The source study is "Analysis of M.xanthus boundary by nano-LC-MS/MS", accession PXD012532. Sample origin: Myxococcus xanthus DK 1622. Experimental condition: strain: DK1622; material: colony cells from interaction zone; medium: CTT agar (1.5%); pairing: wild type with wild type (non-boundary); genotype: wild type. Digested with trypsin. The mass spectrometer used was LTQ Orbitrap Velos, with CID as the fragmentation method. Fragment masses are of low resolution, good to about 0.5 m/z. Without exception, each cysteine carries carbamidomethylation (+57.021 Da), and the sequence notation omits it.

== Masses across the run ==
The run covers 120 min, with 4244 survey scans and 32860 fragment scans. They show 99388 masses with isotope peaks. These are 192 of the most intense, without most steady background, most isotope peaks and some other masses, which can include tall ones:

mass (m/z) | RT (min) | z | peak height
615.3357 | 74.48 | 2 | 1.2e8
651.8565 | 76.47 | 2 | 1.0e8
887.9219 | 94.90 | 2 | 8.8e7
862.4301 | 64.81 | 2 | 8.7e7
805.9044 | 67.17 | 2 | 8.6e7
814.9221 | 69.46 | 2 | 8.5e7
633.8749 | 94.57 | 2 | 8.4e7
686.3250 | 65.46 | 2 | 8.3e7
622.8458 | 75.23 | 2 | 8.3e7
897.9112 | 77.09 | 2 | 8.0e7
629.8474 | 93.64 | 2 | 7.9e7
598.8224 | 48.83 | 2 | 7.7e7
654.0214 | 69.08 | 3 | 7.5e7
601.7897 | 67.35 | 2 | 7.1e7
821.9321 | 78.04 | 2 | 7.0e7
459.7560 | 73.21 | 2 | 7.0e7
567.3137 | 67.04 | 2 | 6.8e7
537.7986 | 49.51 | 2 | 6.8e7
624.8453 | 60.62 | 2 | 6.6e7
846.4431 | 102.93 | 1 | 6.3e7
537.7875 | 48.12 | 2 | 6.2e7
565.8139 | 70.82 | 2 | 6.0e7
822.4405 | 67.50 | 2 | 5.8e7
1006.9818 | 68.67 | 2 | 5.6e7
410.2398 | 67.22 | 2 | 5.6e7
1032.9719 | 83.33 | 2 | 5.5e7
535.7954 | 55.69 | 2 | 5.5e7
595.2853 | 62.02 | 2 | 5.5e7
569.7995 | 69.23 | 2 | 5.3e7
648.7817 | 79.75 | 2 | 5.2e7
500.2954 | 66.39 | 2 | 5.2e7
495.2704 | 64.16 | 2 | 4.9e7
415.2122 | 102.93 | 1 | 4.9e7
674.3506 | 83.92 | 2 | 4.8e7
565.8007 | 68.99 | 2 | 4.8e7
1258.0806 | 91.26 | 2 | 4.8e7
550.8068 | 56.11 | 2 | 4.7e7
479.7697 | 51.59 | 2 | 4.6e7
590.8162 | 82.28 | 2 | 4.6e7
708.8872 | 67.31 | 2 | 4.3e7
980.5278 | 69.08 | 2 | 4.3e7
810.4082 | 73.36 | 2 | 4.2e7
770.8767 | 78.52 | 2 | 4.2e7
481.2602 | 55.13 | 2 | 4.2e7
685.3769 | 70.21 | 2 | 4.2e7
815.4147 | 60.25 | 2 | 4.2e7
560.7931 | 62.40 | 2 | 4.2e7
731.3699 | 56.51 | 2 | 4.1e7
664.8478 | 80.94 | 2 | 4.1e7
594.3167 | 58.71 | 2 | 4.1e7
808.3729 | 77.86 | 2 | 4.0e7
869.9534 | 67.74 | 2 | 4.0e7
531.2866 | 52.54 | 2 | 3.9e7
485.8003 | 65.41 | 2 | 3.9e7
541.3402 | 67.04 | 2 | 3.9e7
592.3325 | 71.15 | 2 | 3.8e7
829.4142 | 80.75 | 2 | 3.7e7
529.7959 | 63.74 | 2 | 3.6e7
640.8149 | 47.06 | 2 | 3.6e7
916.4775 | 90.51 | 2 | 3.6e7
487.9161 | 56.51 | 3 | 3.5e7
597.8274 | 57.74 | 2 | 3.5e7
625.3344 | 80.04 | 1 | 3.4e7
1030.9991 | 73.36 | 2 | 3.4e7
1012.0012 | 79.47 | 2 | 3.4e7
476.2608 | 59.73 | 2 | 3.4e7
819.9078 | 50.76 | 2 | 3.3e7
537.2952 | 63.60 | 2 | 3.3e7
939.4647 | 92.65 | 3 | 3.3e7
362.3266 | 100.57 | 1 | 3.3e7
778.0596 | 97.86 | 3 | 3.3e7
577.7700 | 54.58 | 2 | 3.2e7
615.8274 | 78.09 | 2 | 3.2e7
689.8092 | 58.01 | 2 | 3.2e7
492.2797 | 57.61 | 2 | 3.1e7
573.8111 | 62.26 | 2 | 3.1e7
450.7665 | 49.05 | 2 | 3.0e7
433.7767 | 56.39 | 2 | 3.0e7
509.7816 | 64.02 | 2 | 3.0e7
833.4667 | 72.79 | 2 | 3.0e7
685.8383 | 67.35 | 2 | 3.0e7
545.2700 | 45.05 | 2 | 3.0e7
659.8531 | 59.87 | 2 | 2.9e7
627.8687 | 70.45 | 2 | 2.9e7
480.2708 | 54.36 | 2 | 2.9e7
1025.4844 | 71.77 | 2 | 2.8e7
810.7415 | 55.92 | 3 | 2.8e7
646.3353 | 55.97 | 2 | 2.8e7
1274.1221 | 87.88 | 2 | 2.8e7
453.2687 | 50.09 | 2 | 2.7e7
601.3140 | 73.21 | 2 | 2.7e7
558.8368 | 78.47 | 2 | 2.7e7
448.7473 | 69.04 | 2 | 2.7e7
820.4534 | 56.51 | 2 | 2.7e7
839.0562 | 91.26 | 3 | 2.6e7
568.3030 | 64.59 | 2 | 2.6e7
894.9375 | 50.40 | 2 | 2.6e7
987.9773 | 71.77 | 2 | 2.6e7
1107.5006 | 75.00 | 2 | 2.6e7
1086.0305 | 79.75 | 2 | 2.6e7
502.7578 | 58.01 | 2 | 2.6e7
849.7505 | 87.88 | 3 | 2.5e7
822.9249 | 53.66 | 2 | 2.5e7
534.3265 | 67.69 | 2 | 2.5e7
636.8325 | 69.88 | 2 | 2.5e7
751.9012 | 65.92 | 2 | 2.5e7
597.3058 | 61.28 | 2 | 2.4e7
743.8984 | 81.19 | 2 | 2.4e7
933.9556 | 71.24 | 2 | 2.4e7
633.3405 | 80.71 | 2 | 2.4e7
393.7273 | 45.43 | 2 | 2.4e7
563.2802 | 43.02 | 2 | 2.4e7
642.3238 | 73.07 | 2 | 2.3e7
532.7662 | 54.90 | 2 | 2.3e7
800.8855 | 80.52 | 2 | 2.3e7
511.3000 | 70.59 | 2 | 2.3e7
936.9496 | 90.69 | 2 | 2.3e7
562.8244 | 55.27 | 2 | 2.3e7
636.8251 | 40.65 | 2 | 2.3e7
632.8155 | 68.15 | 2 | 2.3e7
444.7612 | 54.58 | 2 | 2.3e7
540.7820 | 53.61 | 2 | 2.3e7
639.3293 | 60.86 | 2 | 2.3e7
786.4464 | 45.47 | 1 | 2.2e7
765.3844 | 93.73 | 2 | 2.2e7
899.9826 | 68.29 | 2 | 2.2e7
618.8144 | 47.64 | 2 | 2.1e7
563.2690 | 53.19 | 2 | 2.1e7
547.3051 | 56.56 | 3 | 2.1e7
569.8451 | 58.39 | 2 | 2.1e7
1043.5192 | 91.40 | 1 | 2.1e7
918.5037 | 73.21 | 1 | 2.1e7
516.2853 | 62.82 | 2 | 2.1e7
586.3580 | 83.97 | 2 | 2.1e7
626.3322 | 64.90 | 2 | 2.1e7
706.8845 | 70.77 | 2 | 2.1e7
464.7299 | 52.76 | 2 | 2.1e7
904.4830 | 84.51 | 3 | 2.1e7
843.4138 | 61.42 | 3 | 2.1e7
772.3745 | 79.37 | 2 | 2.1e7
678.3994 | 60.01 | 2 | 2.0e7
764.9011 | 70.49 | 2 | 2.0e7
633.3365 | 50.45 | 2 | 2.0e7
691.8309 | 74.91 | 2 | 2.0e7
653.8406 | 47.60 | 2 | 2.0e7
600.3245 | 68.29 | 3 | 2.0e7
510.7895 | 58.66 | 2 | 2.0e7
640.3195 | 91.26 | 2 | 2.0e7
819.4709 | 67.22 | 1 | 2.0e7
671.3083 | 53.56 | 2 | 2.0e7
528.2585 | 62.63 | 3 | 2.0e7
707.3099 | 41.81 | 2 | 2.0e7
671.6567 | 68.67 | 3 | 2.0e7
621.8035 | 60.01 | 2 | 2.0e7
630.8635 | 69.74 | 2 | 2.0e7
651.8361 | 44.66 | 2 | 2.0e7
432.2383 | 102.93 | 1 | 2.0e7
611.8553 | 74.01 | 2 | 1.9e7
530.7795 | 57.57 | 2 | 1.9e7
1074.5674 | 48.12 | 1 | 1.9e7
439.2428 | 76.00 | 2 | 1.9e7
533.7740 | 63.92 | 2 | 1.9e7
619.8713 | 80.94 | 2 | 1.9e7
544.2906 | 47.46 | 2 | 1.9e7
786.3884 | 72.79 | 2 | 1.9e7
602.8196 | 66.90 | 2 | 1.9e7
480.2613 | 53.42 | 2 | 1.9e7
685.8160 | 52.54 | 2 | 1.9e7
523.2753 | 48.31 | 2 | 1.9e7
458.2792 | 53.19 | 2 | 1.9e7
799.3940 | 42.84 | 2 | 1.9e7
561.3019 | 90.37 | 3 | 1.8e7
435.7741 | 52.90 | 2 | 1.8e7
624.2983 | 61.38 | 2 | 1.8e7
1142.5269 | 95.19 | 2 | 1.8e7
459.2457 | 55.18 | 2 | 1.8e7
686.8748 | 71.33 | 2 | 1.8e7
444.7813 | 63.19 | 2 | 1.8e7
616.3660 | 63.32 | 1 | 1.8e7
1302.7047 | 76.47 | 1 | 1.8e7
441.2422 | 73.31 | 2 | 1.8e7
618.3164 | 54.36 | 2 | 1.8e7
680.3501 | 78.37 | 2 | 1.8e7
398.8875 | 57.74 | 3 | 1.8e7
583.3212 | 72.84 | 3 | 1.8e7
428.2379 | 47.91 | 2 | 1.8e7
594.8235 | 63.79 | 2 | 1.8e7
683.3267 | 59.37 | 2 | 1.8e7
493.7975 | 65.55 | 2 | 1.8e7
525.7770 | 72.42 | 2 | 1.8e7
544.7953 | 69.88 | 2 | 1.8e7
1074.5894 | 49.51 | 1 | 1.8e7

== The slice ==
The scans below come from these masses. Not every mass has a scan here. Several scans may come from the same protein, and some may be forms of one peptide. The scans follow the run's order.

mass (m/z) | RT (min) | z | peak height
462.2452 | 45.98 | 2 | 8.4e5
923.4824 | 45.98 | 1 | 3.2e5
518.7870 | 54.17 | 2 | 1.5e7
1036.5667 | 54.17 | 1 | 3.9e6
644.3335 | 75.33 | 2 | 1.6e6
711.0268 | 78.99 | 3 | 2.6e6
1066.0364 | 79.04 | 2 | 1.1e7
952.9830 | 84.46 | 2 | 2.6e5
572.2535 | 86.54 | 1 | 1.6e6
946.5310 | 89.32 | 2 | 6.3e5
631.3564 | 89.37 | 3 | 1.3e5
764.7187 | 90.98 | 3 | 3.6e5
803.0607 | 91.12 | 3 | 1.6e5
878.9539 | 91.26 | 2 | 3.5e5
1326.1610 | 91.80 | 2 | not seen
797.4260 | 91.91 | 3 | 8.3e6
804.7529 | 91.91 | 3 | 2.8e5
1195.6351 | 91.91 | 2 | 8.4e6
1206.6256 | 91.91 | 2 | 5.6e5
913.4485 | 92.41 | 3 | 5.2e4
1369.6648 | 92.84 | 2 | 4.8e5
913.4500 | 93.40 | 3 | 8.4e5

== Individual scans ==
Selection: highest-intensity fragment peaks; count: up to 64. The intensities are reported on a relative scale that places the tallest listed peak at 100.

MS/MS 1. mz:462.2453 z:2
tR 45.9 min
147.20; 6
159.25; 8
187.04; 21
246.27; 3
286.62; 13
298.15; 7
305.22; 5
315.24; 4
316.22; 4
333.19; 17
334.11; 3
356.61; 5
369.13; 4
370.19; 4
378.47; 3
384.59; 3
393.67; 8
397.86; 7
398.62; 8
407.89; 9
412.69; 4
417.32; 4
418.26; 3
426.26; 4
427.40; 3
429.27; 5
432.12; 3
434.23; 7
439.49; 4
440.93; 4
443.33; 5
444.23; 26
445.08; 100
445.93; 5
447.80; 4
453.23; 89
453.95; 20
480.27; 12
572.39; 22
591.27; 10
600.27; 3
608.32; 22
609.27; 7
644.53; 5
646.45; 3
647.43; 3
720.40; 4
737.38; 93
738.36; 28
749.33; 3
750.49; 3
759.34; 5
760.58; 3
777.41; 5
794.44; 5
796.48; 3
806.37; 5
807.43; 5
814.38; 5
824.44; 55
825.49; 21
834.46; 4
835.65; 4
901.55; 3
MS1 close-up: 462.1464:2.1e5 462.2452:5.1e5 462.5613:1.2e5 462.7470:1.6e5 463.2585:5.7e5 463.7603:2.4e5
Candidates:
* VSEQFSVK, probability 99%
Source protein: Lipoprotein (MXAN_7039, Q1CWS1)
Annotation:
| m/z | ion |
|---|---|
| 147.20 | y1 |
| 159.25 | a2 |
| 187.04 | b2 |
| 246.27 | y2 |
| 298.15 | b3-H2O |
| 315.24 | y3-H2O |
| 333.19 | y3 |
| 412.69 | y7(2+) |
| 426.26 | b4-H2O |
| 444.23 | b4 |
| 453.23 | p-H2O(2+) |
| 480.27 | y4 |
| 591.27 | b5 |
| 608.32 | y5 |
| 609.27 | y5 M+1 |
| 720.40 | y6-NH3 |
| 737.38 | y6 |
| 738.36 | y6 M+1 |
| 749.33 | a7 |
| 759.34 | b7-H2O |
| 777.41 | b7 |
| 806.37 | y7-H2O |
| 824.44 | y7 |
| 825.49 | y7 M+1 |

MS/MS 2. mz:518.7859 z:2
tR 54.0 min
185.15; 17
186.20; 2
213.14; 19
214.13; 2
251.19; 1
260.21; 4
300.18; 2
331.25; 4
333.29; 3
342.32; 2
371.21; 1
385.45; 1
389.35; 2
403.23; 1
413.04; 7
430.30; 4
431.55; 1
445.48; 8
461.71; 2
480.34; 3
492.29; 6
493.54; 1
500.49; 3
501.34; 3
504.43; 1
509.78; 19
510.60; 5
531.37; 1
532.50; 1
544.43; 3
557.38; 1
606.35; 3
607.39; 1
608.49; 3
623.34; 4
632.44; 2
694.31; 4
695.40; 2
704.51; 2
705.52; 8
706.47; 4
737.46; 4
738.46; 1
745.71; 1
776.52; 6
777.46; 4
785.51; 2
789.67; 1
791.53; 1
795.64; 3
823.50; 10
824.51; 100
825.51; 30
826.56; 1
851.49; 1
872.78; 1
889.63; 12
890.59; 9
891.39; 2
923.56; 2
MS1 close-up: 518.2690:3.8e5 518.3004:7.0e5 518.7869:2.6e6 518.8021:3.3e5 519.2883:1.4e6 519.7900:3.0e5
Against scan 1, this peptide measures about 113.08 Da heavier. Recurring here: that scan's y3, y4, y5, y6 and y7. Shifted by that mass: scan 1's b5 to 704.51 (b6 here), b7 to 890.59 (b8 here).
Candidates:
* LVSEQFSVK, probability 99%
Source protein: Lipoprotein (MXAN_7039, Q1CWS1)
Annotation:
| m/z | ion |
|---|---|
| 185.15 | a2 |
| 213.14 | b2 |
| 333.29 | y3 |
| 480.34 | y4 |
| 509.78 | p-H2O(2+) |
| 608.49 | y5 |
| 704.51 | b6 |
| 737.46 | y6 |
| 738.46 | y6 M+1 |
| 824.51 | y7 |
| 825.51 | y7 M+1 |
| 890.59 | b8 |
| 923.56 | y8 |

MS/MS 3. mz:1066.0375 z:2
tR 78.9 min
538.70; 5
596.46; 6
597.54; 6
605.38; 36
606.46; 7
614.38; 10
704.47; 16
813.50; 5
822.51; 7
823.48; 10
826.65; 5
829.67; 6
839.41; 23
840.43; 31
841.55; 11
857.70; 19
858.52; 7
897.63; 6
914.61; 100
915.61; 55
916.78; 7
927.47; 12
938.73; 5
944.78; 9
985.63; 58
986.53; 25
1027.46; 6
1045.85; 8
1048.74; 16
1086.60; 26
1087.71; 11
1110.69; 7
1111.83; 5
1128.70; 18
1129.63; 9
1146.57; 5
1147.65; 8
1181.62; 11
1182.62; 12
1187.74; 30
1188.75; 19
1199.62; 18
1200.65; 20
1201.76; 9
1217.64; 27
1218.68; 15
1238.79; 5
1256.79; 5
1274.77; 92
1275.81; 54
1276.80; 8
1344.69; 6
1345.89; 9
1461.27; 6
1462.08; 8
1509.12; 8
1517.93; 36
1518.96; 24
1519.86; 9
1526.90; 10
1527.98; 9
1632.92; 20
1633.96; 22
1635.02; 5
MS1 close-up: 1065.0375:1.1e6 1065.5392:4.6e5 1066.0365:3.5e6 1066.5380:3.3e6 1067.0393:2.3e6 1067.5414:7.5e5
Candidates:
* GLNTLDGWSTTAPIVSENGAK, probability 90%
Source protein: Lipoprotein (MXAN_7039, Q1CWS1)
Annotation:
| m/z | ion |
|---|---|
| 596.46 | b6-H2O |
| 597.54 | b6-NH3 |
| 605.38 | y6 |
| 606.46 | y6 M+1 |
| 614.38 | b6 |
| 704.47 | y7 |
| 839.41 | b8-H2O |
| 840.43 | b8-NH3 |
| 841.55 | b8-NH3 M+1 |
| 897.63 | y9-NH3 |
| 914.61 | y9 |
| 915.61 | y9 M+1 |
| 927.47 | b9-NH3 |
| 985.63 | y10 |
| 986.53 | y10 M+1 |
| 1027.46 | b10-H2O |
| 1086.60 | y11 |
| 1087.71 | y11 M+1 |
| 1128.70 | b11-H2O |
| 1146.57 | b11 |
| 1187.74 | y12 |
| 1188.75 | y12 M+1 |
| 1199.62 | b12-H2O |
| 1200.65 | b12-NH3 |
| 1201.76 | b12-NH3 M+1 |
| 1217.64 | b12 |
| 1218.68 | b12 M+1 |
| 1256.79 | y13-H2O |
| 1274.77 | y13 |
| 1275.81 | y13 M+1 |
| 1517.93 | y15 |
| 1518.96 | y15 M+1 |
| 1526.90 | b15 |
| 1527.98 | b15 M+1 |
| 1632.92 | y16 |
| 1633.96 | y16 M+1 |

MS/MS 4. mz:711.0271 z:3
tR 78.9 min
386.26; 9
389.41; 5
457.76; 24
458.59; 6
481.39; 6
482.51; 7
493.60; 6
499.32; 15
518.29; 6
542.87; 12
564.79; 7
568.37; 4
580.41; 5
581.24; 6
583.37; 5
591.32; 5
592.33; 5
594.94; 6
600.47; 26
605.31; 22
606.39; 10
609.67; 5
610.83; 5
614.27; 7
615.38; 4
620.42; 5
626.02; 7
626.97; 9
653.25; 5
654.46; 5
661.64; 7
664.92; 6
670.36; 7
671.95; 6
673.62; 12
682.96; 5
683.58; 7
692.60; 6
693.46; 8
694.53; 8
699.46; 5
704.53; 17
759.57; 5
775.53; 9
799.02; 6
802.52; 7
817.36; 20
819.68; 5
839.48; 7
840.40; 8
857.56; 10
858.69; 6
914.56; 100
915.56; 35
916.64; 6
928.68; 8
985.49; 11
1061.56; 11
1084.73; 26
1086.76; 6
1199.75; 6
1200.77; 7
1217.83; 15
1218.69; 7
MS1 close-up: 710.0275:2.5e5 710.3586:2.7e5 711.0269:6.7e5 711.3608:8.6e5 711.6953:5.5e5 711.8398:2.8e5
The same neutral mass as scan 3, in a different charge state and at about the same time. Shared peaks include that scan's b6, b12, y6, y7, y9, y10 and y11.
Candidates:
* GLNTLDGWSTTAPIVSENGAK, probability 99%
Source protein: Lipoprotein (MXAN_7039, Q1CWS1)
Annotation:
| m/z | ion |
|---|---|
| 386.26 | b4 |
| 457.76 | y9(2+) |
| 481.39 | b5-H2O |
| 499.32 | b5 |
| 518.29 | y5 |
| 600.47 | b12-H2O(2+) |
| 605.31 | y6 |
| 606.39 | y6 M+1 |
| 614.27 | b6 |
| 704.53 | y7 |
| 759.57 | y15(2+) |
| 817.36 | y8 or y16(2+) |
| 839.48 | b8-H2O |
| 840.40 | b8-NH3 |
| 857.56 | b8 |
| 858.69 | b8 M+1 |
| 914.56 | y9 |
| 915.56 | y9 M+1 |
| 985.49 | y10 |
| 1086.76 | y11 |
| 1217.83 | b12 |
| 1218.69 | b12 M+1 |

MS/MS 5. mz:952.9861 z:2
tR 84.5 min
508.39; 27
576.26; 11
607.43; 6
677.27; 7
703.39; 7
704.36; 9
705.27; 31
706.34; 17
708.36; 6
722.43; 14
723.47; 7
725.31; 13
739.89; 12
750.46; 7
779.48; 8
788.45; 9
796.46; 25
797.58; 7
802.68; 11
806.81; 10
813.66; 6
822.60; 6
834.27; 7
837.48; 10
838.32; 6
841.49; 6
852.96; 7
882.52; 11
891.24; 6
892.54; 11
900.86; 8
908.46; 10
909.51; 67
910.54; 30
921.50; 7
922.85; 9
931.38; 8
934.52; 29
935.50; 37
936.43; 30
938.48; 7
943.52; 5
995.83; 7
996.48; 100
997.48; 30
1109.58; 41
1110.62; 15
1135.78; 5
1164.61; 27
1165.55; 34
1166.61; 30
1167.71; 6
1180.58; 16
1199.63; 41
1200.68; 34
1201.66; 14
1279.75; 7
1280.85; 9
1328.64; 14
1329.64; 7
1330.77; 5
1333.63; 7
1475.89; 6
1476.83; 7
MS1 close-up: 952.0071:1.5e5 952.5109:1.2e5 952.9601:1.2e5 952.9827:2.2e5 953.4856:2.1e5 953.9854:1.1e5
Candidates:
* NPETGLLALPEPTEAGPAQ, probability 80%
* something unlisted, probability 20%
Source protein: Lipoprotein (MXAN_7039, Q1CWS1), if the peptide is right
Annotation:
| m/z | ion |
|---|---|
| 708.36 | b7-NH3 |
| 725.31 | b7 |
| 779.48 | b8-NH3 |
| 796.46 | b8 |
| 797.58 | b8 M+1 |
| 892.54 | b9-NH3 |
| 909.51 | b9 |
| 910.54 | b9 M+1 |
| 996.48 | y10 |
| 997.48 | y10 M+1 |
| 1109.58 | y11 |
| 1110.62 | y11 M+1 |
| 1180.58 | y12 |
| 1333.63 | b13 |

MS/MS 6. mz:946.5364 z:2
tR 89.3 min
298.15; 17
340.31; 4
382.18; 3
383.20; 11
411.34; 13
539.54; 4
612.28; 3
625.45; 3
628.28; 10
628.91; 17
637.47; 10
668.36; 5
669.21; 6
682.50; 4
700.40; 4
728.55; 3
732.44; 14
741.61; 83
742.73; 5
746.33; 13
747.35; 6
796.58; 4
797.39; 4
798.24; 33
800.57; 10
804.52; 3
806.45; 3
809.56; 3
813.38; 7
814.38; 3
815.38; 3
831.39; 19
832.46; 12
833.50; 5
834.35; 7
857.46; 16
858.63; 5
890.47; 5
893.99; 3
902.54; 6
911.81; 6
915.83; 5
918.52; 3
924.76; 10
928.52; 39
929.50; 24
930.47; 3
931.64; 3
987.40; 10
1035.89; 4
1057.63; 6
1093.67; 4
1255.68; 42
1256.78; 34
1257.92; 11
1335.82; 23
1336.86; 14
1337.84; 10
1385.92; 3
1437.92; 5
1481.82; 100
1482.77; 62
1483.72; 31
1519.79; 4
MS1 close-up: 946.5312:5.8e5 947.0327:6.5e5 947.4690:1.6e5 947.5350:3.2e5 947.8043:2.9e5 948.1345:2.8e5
Candidates:
* LLALPEPTEAGPAQMLIK, probability 99%
Source protein: Lipoprotein (MXAN_7039, Q1CWS1)
Annotation:
| m/z | ion |
|---|---|
| 298.15 | b3 |
| 383.20 | a4 |
| 411.34 | b4 |
| 628.28 | y12(2+) |
| 637.47 | b6 |
| 732.44 | y14-H2O(2+) |
| 741.61 | y14(2+) |
| 798.24 | y15(2+) |
| 800.57 | y7 |
| 857.46 | y8 |
| 858.63 | y8 M+1 |
| 928.52 | y9 |
| 929.50 | y9 M+1 |
| 1057.63 | y10 |
| 1255.68 | y12 |
| 1256.78 | y12 M+1 |
| 1481.82 | y14 |
| 1482.77 | y14 M+1 |
| 1519.79 | b15 |

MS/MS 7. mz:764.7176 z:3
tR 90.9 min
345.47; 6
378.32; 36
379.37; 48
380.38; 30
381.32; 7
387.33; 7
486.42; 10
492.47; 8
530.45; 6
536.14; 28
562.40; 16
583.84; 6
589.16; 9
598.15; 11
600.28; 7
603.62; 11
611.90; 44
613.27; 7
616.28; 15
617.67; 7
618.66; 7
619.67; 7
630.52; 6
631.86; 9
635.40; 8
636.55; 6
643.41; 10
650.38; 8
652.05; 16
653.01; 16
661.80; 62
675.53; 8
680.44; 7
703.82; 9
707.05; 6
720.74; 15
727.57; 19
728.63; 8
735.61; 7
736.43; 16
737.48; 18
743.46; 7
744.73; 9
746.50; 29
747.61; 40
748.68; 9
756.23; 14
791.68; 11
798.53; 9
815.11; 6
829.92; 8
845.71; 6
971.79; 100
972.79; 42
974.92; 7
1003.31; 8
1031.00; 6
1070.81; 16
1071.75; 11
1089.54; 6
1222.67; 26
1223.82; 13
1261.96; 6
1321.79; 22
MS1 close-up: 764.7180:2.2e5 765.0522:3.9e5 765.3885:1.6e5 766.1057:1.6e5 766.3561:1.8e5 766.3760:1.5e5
Candidates:
* HPEATFDPGNGVVPFPNDLLR, probability 90%
Source protein: Lipoprotein (MXAN_7039, Q1CWS1)
Annotation:
| m/z | ion |
|---|---|
| 486.42 | y8(2+) |
| 536.14 | y9(2+) or b5 |
| 562.40 | b11(2+) |
| 611.90 | b12(2+) |
| 630.52 | y5 |
| 661.80 | b13(2+) |
| 727.57 | y6 |
| 728.63 | y6 M+1 |
| 747.61 | y14(2+) |
| 798.53 | b7 |
| 971.79 | y8 |
| 972.79 | y8 M+1 |
| 1003.31 | b19(2+) |
| 1070.81 | y9 |
| 1071.75 | y9 M+1 |
| 1222.67 | b12 |
| 1223.82 | b12 M+1 |
| 1321.79 | b13 |

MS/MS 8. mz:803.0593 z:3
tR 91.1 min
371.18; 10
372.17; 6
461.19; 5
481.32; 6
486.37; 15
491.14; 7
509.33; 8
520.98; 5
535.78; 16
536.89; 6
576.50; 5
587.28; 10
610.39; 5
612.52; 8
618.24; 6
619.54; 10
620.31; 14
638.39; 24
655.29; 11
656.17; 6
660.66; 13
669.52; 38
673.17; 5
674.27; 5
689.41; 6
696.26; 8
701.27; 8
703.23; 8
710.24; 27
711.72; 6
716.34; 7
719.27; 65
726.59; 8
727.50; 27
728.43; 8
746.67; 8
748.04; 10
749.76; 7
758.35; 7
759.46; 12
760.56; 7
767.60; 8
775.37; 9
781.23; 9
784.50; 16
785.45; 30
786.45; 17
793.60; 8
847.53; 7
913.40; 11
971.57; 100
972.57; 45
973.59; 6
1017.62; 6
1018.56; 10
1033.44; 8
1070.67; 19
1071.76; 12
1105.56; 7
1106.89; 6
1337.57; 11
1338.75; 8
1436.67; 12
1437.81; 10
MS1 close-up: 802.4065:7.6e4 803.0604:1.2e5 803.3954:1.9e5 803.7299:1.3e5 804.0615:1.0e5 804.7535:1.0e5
Relative to scan 7, this peptide measures about 115.03 Da heavier. Shared peaks include that scan's y6, y8, y8(2+), y9 and y14(2+). Moved by the same mass, divided by the ion's charge: that scan's b7 to 913.40 (b8 here), b12 to 1337.57 (b13 here), b12(2+) to 669.52 (b13(2+) here), b13 to 1436.67 (b14 here), b13(2+) to 719.27 (b14(2+) here).
Candidates:
* DHPEATFDPGNGVVPFPNDLLR, probability 90%
Source protein: Lipoprotein (MXAN_7039, Q1CWS1)
Annotation:
| m/z | ion |
|---|---|
| 461.19 | b4-H2O |
| 486.37 | y8(2+) |
| 535.78 | y9(2+) |
| 669.52 | b13(2+) |
| 719.27 | b14(2+) |
| 727.50 | y6 |
| 728.43 | y6 M+1 |
| 748.04 | y14(2+) |
| 758.35 | b15-H2O(2+) |
| 767.60 | b15(2+) |
| 913.40 | b8 |
| 971.57 | y8 |
| 972.57 | y8 M+1 |
| 1070.67 | y9 |
| 1071.76 | y9 M+1 |
| 1337.57 | b13 |
| 1338.75 | b13 M+1 |
| 1436.67 | b14 |
| 1437.81 | b14 M+1 |

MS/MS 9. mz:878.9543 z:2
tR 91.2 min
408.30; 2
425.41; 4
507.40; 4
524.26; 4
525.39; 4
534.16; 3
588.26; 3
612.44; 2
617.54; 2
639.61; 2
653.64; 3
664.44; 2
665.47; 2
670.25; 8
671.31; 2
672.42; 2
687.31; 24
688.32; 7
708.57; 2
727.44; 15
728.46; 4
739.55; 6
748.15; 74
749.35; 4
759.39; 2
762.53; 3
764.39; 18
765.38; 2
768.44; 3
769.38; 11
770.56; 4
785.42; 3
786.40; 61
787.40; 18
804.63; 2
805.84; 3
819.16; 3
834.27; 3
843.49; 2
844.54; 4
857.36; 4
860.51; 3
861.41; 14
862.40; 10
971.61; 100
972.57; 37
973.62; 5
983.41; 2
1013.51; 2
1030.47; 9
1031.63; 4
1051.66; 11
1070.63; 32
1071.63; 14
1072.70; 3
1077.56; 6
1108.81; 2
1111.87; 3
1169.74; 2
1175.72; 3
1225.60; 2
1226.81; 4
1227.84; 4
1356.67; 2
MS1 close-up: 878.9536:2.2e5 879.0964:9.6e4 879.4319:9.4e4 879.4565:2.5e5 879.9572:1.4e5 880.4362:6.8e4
Compared with scan 7, the neutral mass is about 535.24 Da lighter. Recurring here: scan 7's y6, y8 and y9. Moved by the same mass: that scan's b12 to 687.31 (b7 here), b13 to 786.40 (b8 here).
Candidates:
* FDPGNGVVPFPNDLLR, probability 99%
Source protein: Lipoprotein (MXAN_7039, Q1CWS1)
Annotation:
| m/z | ion |
|---|---|
| 588.26 | b6 |
| 612.44 | y5-H2O |
| 670.25 | b7-NH3 |
| 671.31 | b7-NH3 M+1 |
| 687.31 | b7 |
| 688.32 | b7 M+1 |
| 727.44 | y6 |
| 728.46 | y6 M+1 |
| 748.15 | y14(2+) |
| 768.44 | b8-H2O |
| 769.38 | b8-NH3 |
| 770.56 | b8-NH3 M+1 |
| 786.40 | b8 |
| 787.40 | b8 M+1 |
| 971.61 | y8 |
| 972.57 | y8 M+1 |
| 1013.51 | b10-NH3 |
| 1030.47 | b10 |
| 1031.63 | b10 M+1 |
| 1070.63 | y9 |
| 1071.63 | y9 M+1 |
| 1169.74 | y10 |
| 1226.81 | y11 |
| 1227.84 | y11 M+1 |
| 1356.67 | b13 |

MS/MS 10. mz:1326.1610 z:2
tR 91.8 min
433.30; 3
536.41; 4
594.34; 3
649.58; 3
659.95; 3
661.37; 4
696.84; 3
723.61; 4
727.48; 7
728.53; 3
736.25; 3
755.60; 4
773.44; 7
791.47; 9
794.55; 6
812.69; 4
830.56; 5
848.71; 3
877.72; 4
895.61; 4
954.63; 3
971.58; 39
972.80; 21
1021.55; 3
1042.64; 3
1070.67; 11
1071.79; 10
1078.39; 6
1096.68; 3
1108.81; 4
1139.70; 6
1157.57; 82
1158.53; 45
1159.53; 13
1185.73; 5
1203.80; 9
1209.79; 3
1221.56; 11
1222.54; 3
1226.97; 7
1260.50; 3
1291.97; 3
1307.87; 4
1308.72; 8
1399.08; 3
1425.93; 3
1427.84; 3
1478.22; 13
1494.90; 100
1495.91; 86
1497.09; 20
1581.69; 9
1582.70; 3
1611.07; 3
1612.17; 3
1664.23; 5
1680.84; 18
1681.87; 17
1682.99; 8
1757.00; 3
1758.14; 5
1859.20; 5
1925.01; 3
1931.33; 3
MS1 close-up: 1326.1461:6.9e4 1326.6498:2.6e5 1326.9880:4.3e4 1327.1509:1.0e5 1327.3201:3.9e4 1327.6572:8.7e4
Against scan 8, the neutral mass is about 244.15 Da heavier. Shared peaks include scan 8's y6, y8 and y9. Moved by the same mass, divided by the ion's charge: that scan's b8 to 1157.57 (b10 here), b13 to 1581.69 (b15 here), b13(2+) to 791.47 (b15(2+) here), b14 to 1680.84 (b16 here).
Candidates:
* IMDHPEATFDPGNGVVPFPNDLLR, probability 99%
Source protein: Lipoprotein (MXAN_7039, Q1CWS1)
Annotation:
| m/z | ion |
|---|---|
| 594.34 | b5 |
| 727.48 | y6 |
| 728.53 | y6 M+1 |
| 791.47 | b15(2+) |
| 794.55 | b7 |
| 895.61 | b8 |
| 954.63 | y8-NH3 |
| 971.58 | y8 |
| 1042.64 | b9 |
| 1070.67 | y9 |
| 1139.70 | b10-H2O |
| 1157.57 | b10 |
| 1158.53 | b10 M+1 |
| 1209.79 | y11-NH3 |
| 1494.90 | y14 |
| 1495.91 | y14 M+1 |
| 1581.69 | b15 |
| 1582.70 | b15 M+1 |
| 1680.84 | b16 |
| 1681.87 | b16 M+1 |
| 1757.00 | y16 |
| 1925.01 | b18 |

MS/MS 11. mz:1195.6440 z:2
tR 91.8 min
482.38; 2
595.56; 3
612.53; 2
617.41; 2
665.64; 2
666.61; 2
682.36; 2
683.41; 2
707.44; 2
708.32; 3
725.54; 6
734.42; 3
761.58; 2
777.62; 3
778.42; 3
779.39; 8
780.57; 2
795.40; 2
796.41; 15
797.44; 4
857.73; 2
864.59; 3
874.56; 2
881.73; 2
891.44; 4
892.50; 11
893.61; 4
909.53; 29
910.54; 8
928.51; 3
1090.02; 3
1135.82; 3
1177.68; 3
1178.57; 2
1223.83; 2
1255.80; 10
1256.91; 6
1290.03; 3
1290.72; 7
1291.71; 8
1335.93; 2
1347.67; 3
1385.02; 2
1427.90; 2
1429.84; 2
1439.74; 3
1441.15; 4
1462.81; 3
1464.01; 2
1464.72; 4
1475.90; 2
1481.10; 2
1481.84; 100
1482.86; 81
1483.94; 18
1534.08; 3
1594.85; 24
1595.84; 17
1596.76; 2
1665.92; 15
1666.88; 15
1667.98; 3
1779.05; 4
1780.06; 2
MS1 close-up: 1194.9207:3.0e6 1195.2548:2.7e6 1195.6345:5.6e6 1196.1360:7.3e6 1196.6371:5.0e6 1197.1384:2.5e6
Against scan 6, the neutral mass is about 498.22 Da heavier. The peaks in common include that scan's y9, y12 and y14. Moved by the same mass: that scan's b3 to 796.41 (b8 here), b4 to 909.53 (b9 here), b6 to 1135.82 (b11 here).
Candidates:
* NPETGLLALPEPTEAGPAQMLIK, probability 90%
Source protein: Lipoprotein (MXAN_7039, Q1CWS1)
Annotation:
| m/z | ion |
|---|---|
| 612.53 | b6 |
| 707.44 | b7-H2O |
| 708.32 | b7-NH3 |
| 725.54 | b7 |
| 779.39 | b8-NH3 |
| 780.57 | b8-NH3 M+1 |
| 796.41 | b8 |
| 797.44 | b8 M+1 |
| 891.44 | b9-H2O |
| 892.50 | b9-NH3 |
| 893.61 | b9-NH3 M+1 |
| 909.53 | b9 |
| 910.54 | b9 M+1 |
| 928.51 | y9 |
| 1135.82 | b11 |
| 1255.80 | y12 |
| 1256.91 | y12 M+1 |
| 1462.81 | b14 |
| 1464.72 | y14-NH3 |
| 1481.84 | y14 |
| 1482.86 | y14 M+1 |
| 1534.08 | b15 |
| 1594.85 | y15 |
| 1595.84 | y15 M+1 |
| 1665.92 | y16 |
| 1666.88 | y16 M+1 |
| 1779.05 | y17 |
| 1780.06 | y17 M+1 |

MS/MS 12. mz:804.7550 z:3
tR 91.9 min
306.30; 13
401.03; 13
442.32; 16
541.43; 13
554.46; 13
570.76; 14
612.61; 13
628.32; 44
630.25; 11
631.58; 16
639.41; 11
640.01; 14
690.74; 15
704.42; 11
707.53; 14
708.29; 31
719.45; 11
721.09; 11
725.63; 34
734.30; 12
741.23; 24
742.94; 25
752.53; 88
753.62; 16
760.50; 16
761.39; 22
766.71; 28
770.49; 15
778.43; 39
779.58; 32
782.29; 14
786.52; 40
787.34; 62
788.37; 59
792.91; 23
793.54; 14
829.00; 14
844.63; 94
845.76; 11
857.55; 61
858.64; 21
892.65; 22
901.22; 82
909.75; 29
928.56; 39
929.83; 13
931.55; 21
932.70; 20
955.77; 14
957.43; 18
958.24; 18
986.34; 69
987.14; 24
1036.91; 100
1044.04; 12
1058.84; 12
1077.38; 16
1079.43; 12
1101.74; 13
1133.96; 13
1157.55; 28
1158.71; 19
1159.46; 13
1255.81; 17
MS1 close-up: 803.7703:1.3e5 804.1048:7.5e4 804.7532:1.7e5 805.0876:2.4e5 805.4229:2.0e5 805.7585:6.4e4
Relative to scan 11, the neutral mass is about 21.97 Da heavier. Recurring here: that scan's b7, b9, y9 and y12. Shifted by that mass: scan 11's b11 to 1157.55.
Candidates:
* NPETGLLALPEPTEAGPAQMLIK and a sodium ion in place of a proton (+21.982 Da), position not fixed by the fragments, probability 90%
Source protein: Lipoprotein (MXAN_7039, Q1CWS1)
Annotation:
| m/z | ion |
|---|---|
| 401.03 | y7(2+) |
| 442.32 | b4 |
| 628.32 | y12(2+) or b12(2+) |
| 725.63 | b7 |
| 742.94 | b14(2+) |
| 752.53 | y14(2+) |
| 778.43 | b15(2+) |
| 844.63 | y16(2+) |
| 857.55 | y8 |
| 858.64 | y8 M+1 |
| 901.22 | y17(2+) |
| 909.75 | b9 |
| 928.56 | y9 |
| 957.43 | y18(2+) |
| 986.34 | y19(2+) |
| 1036.91 | y20(2+) |
| 1077.38 | b21(2+) |
| 1133.96 | b22(2+) |
| 1157.55 | b11 |
| 1255.81 | y12 |

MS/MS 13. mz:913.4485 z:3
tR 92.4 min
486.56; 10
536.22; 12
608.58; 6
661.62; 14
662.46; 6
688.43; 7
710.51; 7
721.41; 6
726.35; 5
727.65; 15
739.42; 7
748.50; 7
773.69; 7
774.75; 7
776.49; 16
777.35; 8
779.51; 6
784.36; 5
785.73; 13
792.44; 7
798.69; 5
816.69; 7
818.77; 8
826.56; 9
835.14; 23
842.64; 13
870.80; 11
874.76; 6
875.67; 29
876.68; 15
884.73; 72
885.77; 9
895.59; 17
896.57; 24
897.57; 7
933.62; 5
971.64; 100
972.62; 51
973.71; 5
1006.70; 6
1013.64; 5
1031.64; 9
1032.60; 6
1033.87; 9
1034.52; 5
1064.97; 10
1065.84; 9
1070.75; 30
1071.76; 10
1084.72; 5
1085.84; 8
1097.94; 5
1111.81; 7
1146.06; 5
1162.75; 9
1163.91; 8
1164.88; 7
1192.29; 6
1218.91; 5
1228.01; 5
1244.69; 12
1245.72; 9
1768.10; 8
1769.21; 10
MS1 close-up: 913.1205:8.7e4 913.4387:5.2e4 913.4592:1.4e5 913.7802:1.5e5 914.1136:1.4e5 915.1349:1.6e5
Relative to scan 10, this peptide measures about 87.02 Da heavier. Shared peaks include scan 10's y6, y8 and y9. Shifted by that mass, divided by the ion's charge: scan 10's b10 to 1244.69 (b11 here), b15(2+) to 835.14 (b16(2+) here), b16 to 1768.10 (b17 here).
Candidates:
* SIMDHPEATFDPGNGVVPFPNDLLR, probability 90%
Source protein: Lipoprotein (MXAN_7039, Q1CWS1)
Annotation:
| m/z | ion |
|---|---|
| 486.56 | y8(2+) |
| 536.22 | y9(2+) |
| 710.51 | y6-NH3 |
| 727.65 | y6 |
| 776.49 | b15-H2O(2+) |
| 785.73 | b15(2+) |
| 792.44 | b7-H2O |
| 835.14 | b16(2+) |
| 874.76 | y7 |
| 875.67 | b17-H2O(2+) |
| 884.73 | b17(2+) or y24(3+) |
| 971.64 | y8 |
| 972.62 | y8 M+1 |
| 1006.70 | b19(2+) |
| 1070.75 | y9 |
| 1071.76 | y9 M+1 |
| 1244.69 | b11 |
| 1245.72 | b11 M+1 |
| 1768.10 | b17 |
| 1769.21 | b17 M+1 |

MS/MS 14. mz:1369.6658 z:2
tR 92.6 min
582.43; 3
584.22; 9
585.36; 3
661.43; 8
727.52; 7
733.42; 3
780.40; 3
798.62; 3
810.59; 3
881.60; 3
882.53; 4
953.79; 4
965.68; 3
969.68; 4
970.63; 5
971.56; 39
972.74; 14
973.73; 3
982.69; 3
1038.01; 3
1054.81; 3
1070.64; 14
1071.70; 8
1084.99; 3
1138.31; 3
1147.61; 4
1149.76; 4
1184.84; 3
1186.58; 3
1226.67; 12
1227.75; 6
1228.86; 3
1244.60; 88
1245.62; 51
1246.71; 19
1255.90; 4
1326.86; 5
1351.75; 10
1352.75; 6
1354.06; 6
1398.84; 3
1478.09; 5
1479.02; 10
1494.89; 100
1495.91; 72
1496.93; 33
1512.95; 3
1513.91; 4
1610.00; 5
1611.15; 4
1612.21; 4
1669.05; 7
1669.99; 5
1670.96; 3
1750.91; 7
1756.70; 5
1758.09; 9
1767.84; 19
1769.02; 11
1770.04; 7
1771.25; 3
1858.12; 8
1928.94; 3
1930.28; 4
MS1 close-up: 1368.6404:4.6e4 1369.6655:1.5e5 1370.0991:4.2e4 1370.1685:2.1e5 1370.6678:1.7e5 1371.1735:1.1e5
Same neutral mass as scan 13, in a different charge state and at about the same time. The peaks in common include that scan's b11, b17, y6, y8 and y9.
Candidates:
* SIMDHPEATFDPGNGVVPFPNDLLR, probability 99%
Source protein: Lipoprotein (MXAN_7039, Q1CWS1)
Annotation:
| m/z | ion |
|---|---|
| 584.22 | b5 |
| 585.36 | b5 M+1 |
| 727.52 | y6 |
| 971.56 | y8 |
| 972.74 | y8 M+1 |
| 1070.64 | y9 |
| 1071.70 | y9 M+1 |
| 1226.67 | y11 |
| 1227.75 | y11 M+1 |
| 1244.60 | b11 |
| 1245.62 | b11 M+1 |
| 1494.89 | y14 |
| 1495.91 | y14 M+1 |
| 1610.00 | y15 |
| 1611.15 | y15 M+1 |
| 1750.91 | b17-NH3 |
| 1767.84 | b17 |
| 1769.02 | b17 M+1 |
| 1858.12 | y17 |

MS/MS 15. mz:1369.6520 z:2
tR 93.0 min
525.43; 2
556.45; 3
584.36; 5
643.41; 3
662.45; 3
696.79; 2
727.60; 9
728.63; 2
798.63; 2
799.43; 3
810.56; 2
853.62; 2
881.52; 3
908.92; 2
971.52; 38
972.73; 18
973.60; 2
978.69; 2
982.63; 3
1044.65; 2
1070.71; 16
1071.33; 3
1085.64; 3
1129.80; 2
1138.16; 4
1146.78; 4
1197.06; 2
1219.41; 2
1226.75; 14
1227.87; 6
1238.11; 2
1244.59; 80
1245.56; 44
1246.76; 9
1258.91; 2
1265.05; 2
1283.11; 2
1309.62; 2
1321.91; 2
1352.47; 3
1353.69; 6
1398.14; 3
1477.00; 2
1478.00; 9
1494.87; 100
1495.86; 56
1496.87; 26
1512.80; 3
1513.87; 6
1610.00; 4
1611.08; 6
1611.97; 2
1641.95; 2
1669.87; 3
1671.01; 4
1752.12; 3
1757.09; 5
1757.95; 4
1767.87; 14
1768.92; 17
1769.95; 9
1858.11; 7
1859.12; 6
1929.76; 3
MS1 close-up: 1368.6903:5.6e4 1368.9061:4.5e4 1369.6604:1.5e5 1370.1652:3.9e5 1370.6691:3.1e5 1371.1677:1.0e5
The same precursor as scan 14 and at about the same time. Recurring here: scan 14's b17, y6, y8, y9, y11, y14, y15 and y17.
Candidates:
* SIMDHPEATFDPGNGVVPFPNDLLR, probability 90%
Source protein: Lipoprotein (MXAN_7039, Q1CWS1)
Annotation:
| m/z | ion |
|---|---|
| 556.45 | a5 |
| 584.36 | b5 |
| 727.60 | y6 |
| 728.63 | y6 M+1 |
| 810.56 | b7 |
| 881.52 | b8 |
| 971.52 | y8 |
| 982.63 | b9 |
| 1070.71 | y9 |
| 1146.78 | y21(2+) |
| 1226.75 | y11 |
| 1227.87 | y11 M+1 |
| 1244.59 | b11 |
| 1245.56 | b11 M+1 |
| 1477.00 | y14-H2O |
| 1478.00 | y14-NH3 |
| 1494.87 | y14 |
| 1495.86 | y14 M+1 |
| 1512.80 | b14 |
| 1610.00 | y15 |
| 1757.09 | y16 |
| 1757.95 | y16 M+1 |
| 1767.87 | b17 |
| 1768.92 | b17 M+1 |
| 1858.11 | y17 |
| 1859.12 | y17 M+1 |

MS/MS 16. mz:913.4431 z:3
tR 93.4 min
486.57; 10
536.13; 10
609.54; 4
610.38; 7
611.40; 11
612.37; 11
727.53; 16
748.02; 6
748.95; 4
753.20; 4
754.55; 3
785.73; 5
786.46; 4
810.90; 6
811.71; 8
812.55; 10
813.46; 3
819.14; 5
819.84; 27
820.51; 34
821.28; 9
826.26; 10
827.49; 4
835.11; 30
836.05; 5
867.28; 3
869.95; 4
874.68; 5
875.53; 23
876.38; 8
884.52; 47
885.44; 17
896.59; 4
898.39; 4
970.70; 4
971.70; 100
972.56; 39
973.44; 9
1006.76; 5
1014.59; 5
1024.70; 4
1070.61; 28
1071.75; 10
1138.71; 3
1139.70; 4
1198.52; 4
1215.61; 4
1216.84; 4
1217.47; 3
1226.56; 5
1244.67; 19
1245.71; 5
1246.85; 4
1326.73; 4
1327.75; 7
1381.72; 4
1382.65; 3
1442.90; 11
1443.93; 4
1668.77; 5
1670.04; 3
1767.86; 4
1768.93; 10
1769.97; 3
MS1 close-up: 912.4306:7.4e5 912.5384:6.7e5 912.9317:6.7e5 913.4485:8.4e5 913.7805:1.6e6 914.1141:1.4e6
Same neutral mass as scan 14, in a different charge state. Shared peaks include that scan's b11, b17, y6, y8 and y9.
Candidates:
* SIMDHPEATFDPGNGVVPFPNDLLR, probability 90%
Source protein: Lipoprotein (MXAN_7039, Q1CWS1)
Annotation:
| m/z | ion |
|---|---|
| 486.57 | y8(2+) |
| 536.13 | y9(2+) |
| 612.37 | y5-H2O |
| 727.53 | y6 |
| 785.73 | b15(2+) |
| 826.26 | b16-H2O(2+) |
| 835.11 | b16(2+) |
| 874.68 | y7 |
| 875.53 | b17-H2O(2+) |
| 884.52 | b17(2+) |
| 971.70 | y8 |
| 972.56 | y8 M+1 |
| 1006.76 | b19(2+) |
| 1070.61 | y9 |
| 1071.75 | y9 M+1 |
| 1244.67 | b11 |
| 1245.71 | b11 M+1 |
| 1668.77 | b16 |
| 1767.86 | b17 |

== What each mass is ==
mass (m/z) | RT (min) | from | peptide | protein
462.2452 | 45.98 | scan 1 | VSEQFSVK | Lipoprotein (Q1CWS1)
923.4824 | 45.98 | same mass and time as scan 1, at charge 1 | VSEQFSVK | Lipoprotein (Q1CWS1)
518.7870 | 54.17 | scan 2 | LVSEQFSVK | Lipoprotein (Q1CWS1)
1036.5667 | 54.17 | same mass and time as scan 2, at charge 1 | LVSEQFSVK | Lipoprotein (Q1CWS1)
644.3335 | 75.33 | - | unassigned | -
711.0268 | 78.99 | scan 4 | GLNTLDGWSTTAPIVSENGAK | Lipoprotein (Q1CWS1)
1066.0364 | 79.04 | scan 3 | GLNTLDGWSTTAPIVSENGAK | Lipoprotein (Q1CWS1)
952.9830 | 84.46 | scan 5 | NPETGLLALPEPTEAGPAQ (uncertain) | Lipoprotein (Q1CWS1), if the peptide is right
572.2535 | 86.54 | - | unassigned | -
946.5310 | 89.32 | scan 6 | LLALPEPTEAGPAQMLIK | Lipoprotein (Q1CWS1)
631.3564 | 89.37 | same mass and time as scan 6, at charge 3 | LLALPEPTEAGPAQMLIK | Lipoprotein (Q1CWS1)
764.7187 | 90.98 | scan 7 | HPEATFDPGNGVVPFPNDLLR | Lipoprotein (Q1CWS1)
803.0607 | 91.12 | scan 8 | DHPEATFDPGNGVVPFPNDLLR | Lipoprotein (Q1CWS1)
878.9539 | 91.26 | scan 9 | FDPGNGVVPFPNDLLR | Lipoprotein (Q1CWS1)
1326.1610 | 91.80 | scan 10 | IMDHPEATFDPGNGVVPFPNDLLR | Lipoprotein (Q1CWS1)
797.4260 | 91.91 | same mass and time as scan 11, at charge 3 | NPETGLLALPEPTEAGPAQMLIK | Lipoprotein (Q1CWS1)
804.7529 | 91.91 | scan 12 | NPETGLLALPEPTEAGPAQMLIK with a sodium ion in place of a proton (+21.982 Da); the site is not settled | Lipoprotein (Q1CWS1)
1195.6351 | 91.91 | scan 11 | NPETGLLALPEPTEAGPAQMLIK | Lipoprotein (Q1CWS1)
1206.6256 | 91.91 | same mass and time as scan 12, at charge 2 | NPETGLLALPEPTEAGPAQMLIK with a sodium ion in place of a proton (+21.982 Da) (unlocalised) | Lipoprotein (Q1CWS1)
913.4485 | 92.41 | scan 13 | SIMDHPEATFDPGNGVVPFPNDLLR | Lipoprotein (Q1CWS1)
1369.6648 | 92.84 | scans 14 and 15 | SIMDHPEATFDPGNGVVPFPNDLLR | Lipoprotein (Q1CWS1)
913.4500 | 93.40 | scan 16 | SIMDHPEATFDPGNGVVPFPNDLLR | Lipoprotein (Q1CWS1)

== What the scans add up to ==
- Scans 1, 2, 3, 4, 6, 7, 8, 9, 10, 11, 12, 13, 14, 15 and 16: 10 peptides of Lipoprotein (MXAN_7039, Q1CWS1). These scans cover residues 260-268 and 279-347 of its 1015 residues. Scan 5 may belong here too.